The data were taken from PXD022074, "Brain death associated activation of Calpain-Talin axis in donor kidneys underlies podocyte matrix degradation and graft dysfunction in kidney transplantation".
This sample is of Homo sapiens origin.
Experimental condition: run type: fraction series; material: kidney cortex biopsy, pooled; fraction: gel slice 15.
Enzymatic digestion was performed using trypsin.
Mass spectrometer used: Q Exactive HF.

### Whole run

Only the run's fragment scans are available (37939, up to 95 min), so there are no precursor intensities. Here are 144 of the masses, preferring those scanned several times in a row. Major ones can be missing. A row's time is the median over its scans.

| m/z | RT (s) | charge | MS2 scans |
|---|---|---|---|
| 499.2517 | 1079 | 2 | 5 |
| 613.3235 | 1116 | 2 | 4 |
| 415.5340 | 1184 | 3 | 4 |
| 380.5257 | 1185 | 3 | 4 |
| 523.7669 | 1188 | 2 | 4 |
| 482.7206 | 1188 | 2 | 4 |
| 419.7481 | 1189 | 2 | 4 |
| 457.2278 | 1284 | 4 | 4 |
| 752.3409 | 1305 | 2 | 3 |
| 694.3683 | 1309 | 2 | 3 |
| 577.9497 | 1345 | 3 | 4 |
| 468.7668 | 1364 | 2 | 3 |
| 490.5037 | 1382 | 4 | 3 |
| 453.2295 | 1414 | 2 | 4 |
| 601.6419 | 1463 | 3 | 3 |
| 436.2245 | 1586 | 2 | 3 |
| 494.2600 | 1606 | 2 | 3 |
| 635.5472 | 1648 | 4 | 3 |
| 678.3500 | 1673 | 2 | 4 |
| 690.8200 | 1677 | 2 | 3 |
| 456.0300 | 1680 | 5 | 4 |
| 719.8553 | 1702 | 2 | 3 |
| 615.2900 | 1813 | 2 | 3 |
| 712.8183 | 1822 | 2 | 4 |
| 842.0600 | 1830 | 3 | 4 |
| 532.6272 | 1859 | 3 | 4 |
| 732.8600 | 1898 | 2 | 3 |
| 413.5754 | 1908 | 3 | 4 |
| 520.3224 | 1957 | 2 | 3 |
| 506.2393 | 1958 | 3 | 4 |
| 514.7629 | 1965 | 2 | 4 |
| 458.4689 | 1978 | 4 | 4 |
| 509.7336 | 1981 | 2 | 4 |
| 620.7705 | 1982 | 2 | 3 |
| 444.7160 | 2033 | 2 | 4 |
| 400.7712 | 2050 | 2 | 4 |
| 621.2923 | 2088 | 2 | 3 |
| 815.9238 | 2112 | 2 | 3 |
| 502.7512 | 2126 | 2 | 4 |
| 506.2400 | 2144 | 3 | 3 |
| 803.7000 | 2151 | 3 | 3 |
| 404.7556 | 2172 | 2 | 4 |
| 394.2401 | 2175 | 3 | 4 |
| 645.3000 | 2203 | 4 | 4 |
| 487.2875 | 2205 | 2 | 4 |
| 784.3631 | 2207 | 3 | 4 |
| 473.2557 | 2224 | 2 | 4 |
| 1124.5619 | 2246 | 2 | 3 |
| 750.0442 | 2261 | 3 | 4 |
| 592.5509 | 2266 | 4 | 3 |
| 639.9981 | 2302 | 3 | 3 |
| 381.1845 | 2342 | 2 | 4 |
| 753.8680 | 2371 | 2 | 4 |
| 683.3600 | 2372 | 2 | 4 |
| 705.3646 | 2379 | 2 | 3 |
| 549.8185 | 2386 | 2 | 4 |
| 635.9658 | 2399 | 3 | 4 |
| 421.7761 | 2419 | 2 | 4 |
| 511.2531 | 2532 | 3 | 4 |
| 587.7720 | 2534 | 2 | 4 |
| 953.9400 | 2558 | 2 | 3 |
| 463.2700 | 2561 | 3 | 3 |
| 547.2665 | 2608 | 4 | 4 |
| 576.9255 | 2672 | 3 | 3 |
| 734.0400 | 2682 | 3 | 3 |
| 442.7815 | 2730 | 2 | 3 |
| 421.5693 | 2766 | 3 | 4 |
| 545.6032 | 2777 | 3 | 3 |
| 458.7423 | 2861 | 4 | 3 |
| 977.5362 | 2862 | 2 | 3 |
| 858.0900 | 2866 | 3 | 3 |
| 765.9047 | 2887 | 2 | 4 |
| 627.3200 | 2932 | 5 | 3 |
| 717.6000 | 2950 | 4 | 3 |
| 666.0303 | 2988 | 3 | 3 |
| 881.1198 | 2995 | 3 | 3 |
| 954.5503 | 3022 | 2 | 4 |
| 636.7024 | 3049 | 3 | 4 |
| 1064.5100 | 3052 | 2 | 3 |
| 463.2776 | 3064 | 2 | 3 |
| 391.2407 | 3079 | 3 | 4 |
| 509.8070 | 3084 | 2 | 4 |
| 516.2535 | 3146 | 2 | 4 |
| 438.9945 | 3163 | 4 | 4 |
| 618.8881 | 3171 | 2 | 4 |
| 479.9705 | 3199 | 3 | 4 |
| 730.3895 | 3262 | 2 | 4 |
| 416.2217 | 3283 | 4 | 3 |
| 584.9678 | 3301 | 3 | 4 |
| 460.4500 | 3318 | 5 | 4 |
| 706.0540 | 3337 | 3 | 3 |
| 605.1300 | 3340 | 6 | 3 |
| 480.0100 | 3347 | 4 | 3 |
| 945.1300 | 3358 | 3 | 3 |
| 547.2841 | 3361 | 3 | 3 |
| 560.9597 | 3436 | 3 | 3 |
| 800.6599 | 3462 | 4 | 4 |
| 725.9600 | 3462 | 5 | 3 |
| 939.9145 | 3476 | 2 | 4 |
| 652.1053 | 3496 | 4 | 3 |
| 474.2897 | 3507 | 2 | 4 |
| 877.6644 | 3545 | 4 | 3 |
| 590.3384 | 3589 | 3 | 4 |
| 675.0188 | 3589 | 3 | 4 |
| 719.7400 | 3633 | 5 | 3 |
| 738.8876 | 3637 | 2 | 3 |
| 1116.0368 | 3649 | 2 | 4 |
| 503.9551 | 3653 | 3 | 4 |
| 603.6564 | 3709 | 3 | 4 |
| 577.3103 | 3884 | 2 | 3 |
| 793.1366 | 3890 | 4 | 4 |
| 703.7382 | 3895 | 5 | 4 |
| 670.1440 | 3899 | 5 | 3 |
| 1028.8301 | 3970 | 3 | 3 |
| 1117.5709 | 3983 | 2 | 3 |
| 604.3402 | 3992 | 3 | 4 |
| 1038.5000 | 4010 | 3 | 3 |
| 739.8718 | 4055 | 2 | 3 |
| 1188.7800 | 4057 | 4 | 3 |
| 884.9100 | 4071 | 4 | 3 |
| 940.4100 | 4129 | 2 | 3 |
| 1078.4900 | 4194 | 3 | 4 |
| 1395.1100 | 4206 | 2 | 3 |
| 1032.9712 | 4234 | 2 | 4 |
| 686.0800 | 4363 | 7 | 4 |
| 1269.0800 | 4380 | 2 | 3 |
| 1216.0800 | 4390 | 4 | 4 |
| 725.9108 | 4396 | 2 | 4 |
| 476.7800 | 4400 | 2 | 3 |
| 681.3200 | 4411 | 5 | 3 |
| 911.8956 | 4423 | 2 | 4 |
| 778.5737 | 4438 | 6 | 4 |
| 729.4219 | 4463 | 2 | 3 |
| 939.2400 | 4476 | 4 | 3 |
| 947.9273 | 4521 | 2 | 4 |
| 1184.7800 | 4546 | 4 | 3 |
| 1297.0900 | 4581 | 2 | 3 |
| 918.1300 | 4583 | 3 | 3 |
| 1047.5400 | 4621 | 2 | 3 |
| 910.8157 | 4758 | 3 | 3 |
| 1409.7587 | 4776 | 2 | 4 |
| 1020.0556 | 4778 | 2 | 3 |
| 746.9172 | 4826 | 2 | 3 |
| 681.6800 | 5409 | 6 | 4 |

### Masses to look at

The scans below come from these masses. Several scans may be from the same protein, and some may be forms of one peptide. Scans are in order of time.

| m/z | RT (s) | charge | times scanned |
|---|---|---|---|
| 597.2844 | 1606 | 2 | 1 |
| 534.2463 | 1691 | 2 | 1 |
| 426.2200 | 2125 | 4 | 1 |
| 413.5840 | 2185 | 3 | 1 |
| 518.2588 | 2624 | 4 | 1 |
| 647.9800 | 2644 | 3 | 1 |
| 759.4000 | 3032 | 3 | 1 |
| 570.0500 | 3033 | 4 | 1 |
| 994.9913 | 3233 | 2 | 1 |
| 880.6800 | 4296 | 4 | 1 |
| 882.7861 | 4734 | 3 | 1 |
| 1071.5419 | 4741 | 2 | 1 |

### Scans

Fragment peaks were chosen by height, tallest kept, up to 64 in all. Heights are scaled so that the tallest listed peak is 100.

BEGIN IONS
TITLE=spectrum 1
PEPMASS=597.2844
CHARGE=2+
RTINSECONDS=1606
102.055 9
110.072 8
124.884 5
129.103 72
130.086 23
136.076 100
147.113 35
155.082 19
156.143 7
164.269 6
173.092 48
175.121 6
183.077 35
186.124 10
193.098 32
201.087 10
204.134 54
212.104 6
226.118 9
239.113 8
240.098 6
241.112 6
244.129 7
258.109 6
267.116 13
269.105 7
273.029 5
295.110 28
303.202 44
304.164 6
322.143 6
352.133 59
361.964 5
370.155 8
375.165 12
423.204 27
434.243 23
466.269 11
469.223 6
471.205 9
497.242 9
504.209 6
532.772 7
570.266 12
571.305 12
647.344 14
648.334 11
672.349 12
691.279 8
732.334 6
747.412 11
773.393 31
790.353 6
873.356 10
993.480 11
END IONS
Fragment matches: 147.113 -> y_1 +K | 204.134 -> y_2 +G | 303.202 -> y_3 +V | 434.243 -> y_4 +M | 571.305 -> y_5 +H | 672.349 -> y_6 +T | 773.393 -> y_7 +T | 993.480 -> y_9 +GY | 497.242 -> y_9^2+ | 201.087 -> b_2 +EA | 258.109 -> b_3 +G | 129.103 -> y_1-18 | 130.086 -> y_1-17 | 186.124 -> y_2-18 | 183.077 -> b_2-18 | 240.098 -> b_3-18 | 504.209 -> b_5-18 | 873.356 -> b_8-18 | 102.055 -> a_1 | 173.092 -> a_2 | 239.113 -> int TH | 241.112 -> int HM-28 | 269.105 -> int HM | 370.155 -> int THM | 469.223 -> int THMV | 471.205 -> int TTHM | 110.072 -> H immonium | 136.076 -> Y immonium
ID: EAGYTTHMVGK (confidence 0.99)

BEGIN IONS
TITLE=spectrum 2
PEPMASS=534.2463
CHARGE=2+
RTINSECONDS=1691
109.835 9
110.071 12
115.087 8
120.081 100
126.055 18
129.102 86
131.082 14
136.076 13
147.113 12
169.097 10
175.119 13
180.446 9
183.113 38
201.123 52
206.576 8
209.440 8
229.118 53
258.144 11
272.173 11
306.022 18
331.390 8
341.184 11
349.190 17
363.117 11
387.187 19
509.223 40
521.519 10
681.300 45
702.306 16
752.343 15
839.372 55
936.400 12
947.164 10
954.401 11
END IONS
Fragment matches: 147.113 -> y_1 +K | 349.190 -> y_3 +MA | 509.223 -> y_4 +C[Carbamidomethyl] | 681.300 -> y_6 +TA | 752.343 -> y_7 +A | 839.372 -> y_8 +S | 954.401 -> y_9 +D | 229.118 -> b_2 +LD | 387.187 -> b_4 +SA | 129.102 -> y_1-18 | 201.123 -> a_2 | 363.117 -> int AC[Carbamidomethyl]M
ID: LDSATAC[Carbamidomethyl]MAK (confidence 0.99)

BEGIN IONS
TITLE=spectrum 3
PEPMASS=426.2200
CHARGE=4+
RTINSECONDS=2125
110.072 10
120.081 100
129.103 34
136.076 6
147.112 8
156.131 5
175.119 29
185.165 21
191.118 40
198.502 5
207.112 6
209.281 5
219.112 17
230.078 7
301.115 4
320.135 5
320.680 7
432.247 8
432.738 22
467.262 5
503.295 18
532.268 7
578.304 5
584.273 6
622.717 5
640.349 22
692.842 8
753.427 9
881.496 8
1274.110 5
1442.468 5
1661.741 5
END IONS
Fragment matches: 175.119 -> y_1 +R | 503.295 -> y_4 +EAK | 640.349 -> y_5 +H | 320.680 -> y_5^2+ | 753.427 -> y_6 +L | 881.496 -> y_7 +Q | 219.112 -> b_2 +AF | 432.247 -> y_7-18^2+ | 432.738 -> y_7-17^2+ | 191.118 -> a_2 | 230.078 -> int DN | 110.072 -> H immonium | 120.081 -> F immonium
ID: AFVDNC[Carbamidomethyl]LQLHEAKR with an M+1 precursor (confidence 0.80); or AFVDN[Deamidated]C[Carbamidomethyl]LQLHEAKR (confidence 0.10)
The 1 Da shift has two readings: isotope or deamidation.

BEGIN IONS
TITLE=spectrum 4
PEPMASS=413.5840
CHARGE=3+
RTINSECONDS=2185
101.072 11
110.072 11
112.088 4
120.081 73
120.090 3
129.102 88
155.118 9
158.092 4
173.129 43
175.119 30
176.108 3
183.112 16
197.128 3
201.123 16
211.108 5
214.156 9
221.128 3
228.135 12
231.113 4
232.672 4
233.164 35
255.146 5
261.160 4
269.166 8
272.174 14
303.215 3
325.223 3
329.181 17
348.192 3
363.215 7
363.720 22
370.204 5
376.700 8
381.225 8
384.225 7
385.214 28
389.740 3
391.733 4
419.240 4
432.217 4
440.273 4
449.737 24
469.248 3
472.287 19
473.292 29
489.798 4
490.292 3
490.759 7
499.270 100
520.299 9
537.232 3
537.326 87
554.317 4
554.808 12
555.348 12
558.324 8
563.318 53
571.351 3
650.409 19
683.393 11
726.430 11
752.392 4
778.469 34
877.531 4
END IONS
Fragment matches: 175.119 -> y_1 +R | 303.215 -> y_2 +K | 440.273 -> y_3 +H | 537.326 -> y_4 +P | 269.166 -> y_4^2+ | 650.409 -> y_5 +I | 778.469 -> y_6 +Q | 389.740 -> y_6^2+ | 877.531 -> y_7 +V | 489.798 -> y_8^2+ +T | 261.160 -> b_2 +LF | 158.092 -> y_1-17 | 520.299 -> y_4-17 | 381.225 -> y_6-17^2+ | 554.317 -> y_9-18^2+ | 233.164 -> a_2 | 329.181 -> int TVQ | 348.192 -> int FTV | 363.215 -> int PHK | 101.072 -> Q immonium | 110.072 -> H immonium | 112.088 -> R-17 immonium | 120.081 -> F immonium
ID: LFTVQIPHKR (confidence 0.99)

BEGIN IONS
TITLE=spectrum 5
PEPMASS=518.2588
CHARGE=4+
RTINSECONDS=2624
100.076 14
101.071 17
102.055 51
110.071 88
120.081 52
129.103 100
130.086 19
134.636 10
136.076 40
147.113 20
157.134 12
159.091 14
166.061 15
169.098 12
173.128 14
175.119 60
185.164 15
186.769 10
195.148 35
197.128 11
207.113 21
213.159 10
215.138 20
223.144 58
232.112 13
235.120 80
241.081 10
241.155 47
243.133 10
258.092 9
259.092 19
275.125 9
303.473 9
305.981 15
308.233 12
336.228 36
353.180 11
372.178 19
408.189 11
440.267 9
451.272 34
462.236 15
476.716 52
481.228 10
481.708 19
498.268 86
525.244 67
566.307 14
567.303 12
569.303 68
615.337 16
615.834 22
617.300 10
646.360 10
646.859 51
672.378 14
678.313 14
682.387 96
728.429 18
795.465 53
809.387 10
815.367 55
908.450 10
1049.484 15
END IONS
Fragment matches: 147.113 -> y_1 +K | 462.236 -> y_3 +WE | 678.313 -> y_5 +SE | 815.367 -> y_6 +H | 408.189 -> y_6^2+ | 476.716 -> y_7^2+ +H | 1049.484 -> y_8 +P | 525.244 -> y_8^2+ | 809.387 -> b_6 | 908.450 -> b_7 +V | 129.103 -> y_1-18 | 130.086 -> y_1-17 | 372.178 -> int PHH | 101.071 -> Q immonium | 102.055 -> E immonium | 110.071 -> H immonium | 120.081 -> F immonium | 159.091 -> W immonium
ID: KFFQEEVIPHHSEWEK (confidence 0.99)

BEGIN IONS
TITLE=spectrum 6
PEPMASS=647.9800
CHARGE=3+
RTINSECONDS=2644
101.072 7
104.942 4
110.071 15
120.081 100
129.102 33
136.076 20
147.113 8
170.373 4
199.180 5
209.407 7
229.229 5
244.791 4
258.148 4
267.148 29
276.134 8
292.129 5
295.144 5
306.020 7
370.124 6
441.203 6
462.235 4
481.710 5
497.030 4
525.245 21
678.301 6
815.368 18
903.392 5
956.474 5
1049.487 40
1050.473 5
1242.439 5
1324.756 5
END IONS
Compared with scan 5, this peptide measures about 128.09 Da lighter. Recurring here: scan 5's y_1, y_3, y_6, y_8 and y_8^2+.
Fragment matches: 147.113 -> y_1 +K | 462.235 -> y_3 +WE | 815.368 -> y_6 +HSE | 1049.487 -> y_8 +PH | 525.245 -> y_8^2+ | 295.144 -> b_2 +FF | 129.102 -> y_1-18 | 258.148 -> y_2-18 | 267.148 -> a_2 | 276.134 -> int FQ | 101.072 -> Q immonium | 110.071 -> H immonium | 120.081 -> F immonium
ID: FFQEEVIPHHSEWEK (confidence 0.90)

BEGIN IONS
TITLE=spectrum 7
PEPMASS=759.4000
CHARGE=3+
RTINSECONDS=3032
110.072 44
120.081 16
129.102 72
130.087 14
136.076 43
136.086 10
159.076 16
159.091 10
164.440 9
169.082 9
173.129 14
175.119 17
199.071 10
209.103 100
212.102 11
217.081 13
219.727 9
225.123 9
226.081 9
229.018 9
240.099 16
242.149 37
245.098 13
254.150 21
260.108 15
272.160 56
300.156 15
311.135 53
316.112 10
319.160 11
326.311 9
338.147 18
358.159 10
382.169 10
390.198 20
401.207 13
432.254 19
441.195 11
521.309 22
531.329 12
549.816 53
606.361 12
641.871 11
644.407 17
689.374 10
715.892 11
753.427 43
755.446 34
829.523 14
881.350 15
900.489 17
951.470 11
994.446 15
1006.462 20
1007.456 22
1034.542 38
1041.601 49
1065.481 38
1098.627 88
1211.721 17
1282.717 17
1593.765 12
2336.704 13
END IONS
Fragment matches: 175.119 -> y_1 +R | 432.254 -> y_4 +TVG | 531.329 -> y_5 +V | 644.407 -> y_6 +L | 829.523 -> y_8 +GK | 1041.601 -> y_10 +PD | 521.309 -> y_10^2+ | 1098.627 -> y_11 +G | 549.816 -> y_11^2+ | 1211.721 -> y_12 +L | 606.361 -> y_12^2+ | 641.871 -> y_13^2+ +A | 1034.542 -> y_20^2+ | 209.103 -> b_2 +AH | 338.147 -> b_3 +E | 881.350 -> b_8 | 994.446 -> b_9 +L | 1065.481 -> b_10 +A | 242.149 -> int ALG | 300.156 -> int GEI | 316.112 -> int EGE | 358.159 -> int IED | 110.072 -> H immonium
ID: AHEGEIEDLALGPDGKLVTVGR (confidence 0.99)

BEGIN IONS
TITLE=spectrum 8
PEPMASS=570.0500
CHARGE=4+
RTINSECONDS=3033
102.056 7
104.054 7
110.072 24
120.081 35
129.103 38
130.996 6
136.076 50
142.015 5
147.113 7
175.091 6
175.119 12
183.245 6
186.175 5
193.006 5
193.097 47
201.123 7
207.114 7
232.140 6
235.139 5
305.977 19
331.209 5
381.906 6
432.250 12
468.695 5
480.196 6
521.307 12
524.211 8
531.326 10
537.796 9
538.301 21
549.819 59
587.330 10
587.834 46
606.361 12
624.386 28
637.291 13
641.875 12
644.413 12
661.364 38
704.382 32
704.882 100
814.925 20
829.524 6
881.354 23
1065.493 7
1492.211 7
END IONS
Fragment matches: 175.119 -> y_1 +R | 232.140 -> y_2 +G | 331.209 -> y_3 +V | 432.250 -> y_4 +T | 531.326 -> y_5 +V | 644.413 -> y_6 +L | 829.524 -> y_8 +GK | 521.307 -> y_10^2+ +PD | 549.819 -> y_11^2+ +G | 606.361 -> y_12^2+ +L | 641.875 -> y_13^2+ +A | 524.211 -> b_5 | 637.291 -> b_6 +I | 881.354 -> b_8 +ED | 1065.493 -> b_10 +LA | 102.056 -> E immonium | 110.072 -> H immonium
ID: AHEGEIEDLALGPDGKLVTVGR with an M+1 precursor (confidence 0.99)

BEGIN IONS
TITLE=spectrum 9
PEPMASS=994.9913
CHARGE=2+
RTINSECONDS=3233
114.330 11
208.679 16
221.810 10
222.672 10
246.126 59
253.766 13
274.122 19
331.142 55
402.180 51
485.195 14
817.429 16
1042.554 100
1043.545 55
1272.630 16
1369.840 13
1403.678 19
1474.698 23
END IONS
Fragment matches: 817.429 -> y_8 | 1042.554 -> y_11 +PGA | 1272.630 -> y_13 +TE | 1403.678 -> y_14 +M | 1474.698 -> y_15 +A | 274.122 -> b_2 +C[Carbamidomethyl]I | 331.142 -> b_3 +G | 402.180 -> b_4 +A | 246.126 -> a_2 | 485.195 -> int PGAGSD
ID: C[Carbamidomethyl]IGAIAMTEPGAGSDLQGIK (confidence 0.90)

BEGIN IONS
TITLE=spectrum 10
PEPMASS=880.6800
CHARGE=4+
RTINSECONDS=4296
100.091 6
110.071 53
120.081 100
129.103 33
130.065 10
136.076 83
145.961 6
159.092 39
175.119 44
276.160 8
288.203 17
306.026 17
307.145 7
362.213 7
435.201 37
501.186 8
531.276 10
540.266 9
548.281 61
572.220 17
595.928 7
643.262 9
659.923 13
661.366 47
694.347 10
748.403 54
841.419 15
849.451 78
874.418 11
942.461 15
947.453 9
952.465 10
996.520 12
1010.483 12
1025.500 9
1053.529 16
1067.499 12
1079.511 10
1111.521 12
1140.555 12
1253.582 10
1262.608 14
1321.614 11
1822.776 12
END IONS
Fragment matches: 175.119 -> y_1 +R | 435.201 -> y_3 +ME | 548.281 -> y_4 +L | 661.366 -> y_5 +L | 748.403 -> y_6 +S | 849.451 -> y_7 +T | 996.520 -> y_8 +F | 1053.529 -> y_9 +G | 1140.555 -> y_10 +S | 874.418 -> b_8 | 952.465 -> b_17^2+ | 1111.521 -> b_21^2+ | 1262.608 -> b_25^2+ | 1253.582 -> b_25-18^2+ | 110.071 -> H immonium | 120.081 -> F immonium
ID: KLADQC[Carbamidomethyl]TGLQ[Deamidated]GFLVFHSFGGGTGSGFTSLLMER (confidence 0.35); or KLADQ[Deamidated]C[Carbamidomethyl]TGLQGFLVFHSFGGGTGSGFTSLLMER (confidence 0.30); or KLADQC[Carbamidomethyl]TGLQGFLVFHSFGGGTGSGFTSLLMER with an M+1 precursor (confidence 0.15); or something unlisted (confidence 0.20)

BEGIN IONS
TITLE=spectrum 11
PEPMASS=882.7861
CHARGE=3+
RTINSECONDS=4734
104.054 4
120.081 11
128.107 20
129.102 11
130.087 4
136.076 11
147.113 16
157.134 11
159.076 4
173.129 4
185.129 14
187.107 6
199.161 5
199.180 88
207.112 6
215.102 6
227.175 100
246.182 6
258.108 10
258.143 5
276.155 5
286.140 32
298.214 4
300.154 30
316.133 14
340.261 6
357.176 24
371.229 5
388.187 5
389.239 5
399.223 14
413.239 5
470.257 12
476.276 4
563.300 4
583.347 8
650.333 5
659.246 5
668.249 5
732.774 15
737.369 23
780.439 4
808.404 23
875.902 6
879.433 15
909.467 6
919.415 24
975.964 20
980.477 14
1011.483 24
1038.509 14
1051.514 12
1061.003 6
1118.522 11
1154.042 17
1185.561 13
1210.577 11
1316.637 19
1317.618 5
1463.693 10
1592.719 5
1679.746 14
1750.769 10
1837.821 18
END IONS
Fragment matches: 147.113 -> y_1 +K | 246.182 -> y_2 +V | 780.439 -> y_6 | 909.467 -> y_7 +E | 1038.509 -> y_8 +E | 1185.561 -> y_9 +F | 1316.637 -> y_10 +M | 1463.693 -> y_11 +F | 1592.719 -> y_12 +E | 1679.746 -> y_13 +S | 1750.769 -> y_14 +A | 875.902 -> y_14^2+ | 1837.821 -> y_15 +S | 919.415 -> y_15^2+ | 975.964 -> y_16^2+ +I | 1011.483 -> y_17^2+ +A | 1061.003 -> y_18^2+ +V | 1118.522 -> y_19^2+ +D | 1154.042 -> y_20^2+ +A | 1210.577 -> y_21^2+ +I | 227.175 -> b_2 +LL | 340.261 -> b_3 +I | 129.102 -> y_1-18 | 130.087 -> y_1-17 | 199.180 -> a_2 | 157.134 -> int IA-28 | 159.076 -> int SA | 185.129 -> int IA | 187.107 -> int DV-28 | 215.102 -> int DV | 300.154 -> int IAD | 357.176 -> int ADVA | 399.223 -> int IADV | 413.239 -> int LIAD | 104.054 -> M immonium | 120.081 -> F immonium | 136.076 -> Y immonium
ID: LLIADVAISASEFMFEETRNYVK (confidence 0.99)

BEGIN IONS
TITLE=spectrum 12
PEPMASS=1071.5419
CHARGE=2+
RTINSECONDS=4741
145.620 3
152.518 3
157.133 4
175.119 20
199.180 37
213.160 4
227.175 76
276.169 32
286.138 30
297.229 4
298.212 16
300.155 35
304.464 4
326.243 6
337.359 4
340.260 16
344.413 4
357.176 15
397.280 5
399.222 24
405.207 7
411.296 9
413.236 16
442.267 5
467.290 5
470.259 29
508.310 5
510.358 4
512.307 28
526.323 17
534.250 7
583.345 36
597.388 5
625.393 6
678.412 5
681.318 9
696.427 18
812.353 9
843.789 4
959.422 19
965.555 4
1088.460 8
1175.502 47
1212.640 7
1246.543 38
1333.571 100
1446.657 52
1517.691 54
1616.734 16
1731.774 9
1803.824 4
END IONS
Against scan 11, the neutral mass is about 504.27 Da lighter. Recurring here: that scan's b_2 and b_3. Shifted by that mass: scan 11's y_6 to 276.169 (y_2 here), y_7 to 405.207 (y_3 here), y_8 to 534.250 (y_4 here), y_10 to 812.353 (y_6 here), y_11 to 959.422 (y_7 here).
Fragment matches: 175.119 -> y_1 +R | 276.169 -> y_2 +T | 405.207 -> y_3 +E | 534.250 -> y_4 +E | 681.318 -> y_5 +F | 812.353 -> y_6 +M | 959.422 -> y_7 +F | 1088.460 -> y_8 +E | 1175.502 -> y_9 +S | 1246.543 -> y_10 +A | 1333.571 -> y_11 +S | 1446.657 -> y_12 +I | 1517.691 -> y_13 +A | 1731.774 -> y_15 +DV | 227.175 -> b_2 +LL | 340.260 -> b_3 +I | 411.296 -> b_4 +A | 526.323 -> b_5 +D | 625.393 -> b_6 +V | 696.427 -> b_7 +A | 508.310 -> b_5-18 | 678.412 -> b_7-18 | 199.180 -> a_2 | 286.138 -> int ADV | 298.212 -> int LIA | 300.155 -> int IAD | 357.176 -> int ADVA | 399.222 -> int IADV | 413.236 -> int LIAD
ID: LLIADVAISASEFMFEETR (confidence 0.99)

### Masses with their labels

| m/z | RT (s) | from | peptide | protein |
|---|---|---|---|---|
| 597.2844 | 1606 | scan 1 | EAGYTTHMVGK | ARSB |
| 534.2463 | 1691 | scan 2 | LDSATAC[Carbamidomethyl]MAK | ACADL |
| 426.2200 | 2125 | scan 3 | AFVDNC[Carbamidomethyl]LQLHEAKR with an M+1 precursor (uncertain) | ACADL |
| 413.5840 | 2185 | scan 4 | LFTVQIPHKR | PREB |
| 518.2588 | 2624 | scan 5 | KFFQEEVIPHHSEWEK | ACADL |
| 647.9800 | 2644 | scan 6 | FFQEEVIPHHSEWEK | ACADL |
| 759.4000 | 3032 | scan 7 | AHEGEIEDLALGPDGKLVTVGR | PREB |
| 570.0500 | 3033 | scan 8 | AHEGEIEDLALGPDGKLVTVGR with an M+1 precursor | PREB |
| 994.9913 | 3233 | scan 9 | C[Carbamidomethyl]IGAIAMTEPGAGSDLQGIK | ACADL |
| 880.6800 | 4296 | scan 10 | KLADQC[Carbamidomethyl]TGLQ[Deamidated]GFLVFHSFGGGTGSGFTSLLMER (only a guess) | TUBA1B (or a close relative), if the peptide is right |
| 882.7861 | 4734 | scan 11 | LLIADVAISASEFMFEETRNYVK | ACADL |
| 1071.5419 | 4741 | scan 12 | LLIADVAISASEFMFEETR | ACADL |

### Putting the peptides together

- Scans 2, 3, 5, 6, 9, 11 and 12: 7 peptides of Long-chain specific acyl-CoA dehydrogenase, mitochondrial (ACADL, P28330). These scans cover residues 66-81, 166-185, 293-315 and 346-369 of its 430 residues.
- Scans 4, 7 and 8: 2 peptides of Guanine nucleotide-exchange factor SEC12 (PREB, Q9HCU5). These scans cover residues 194-215 and 264-273 of its 417 residues.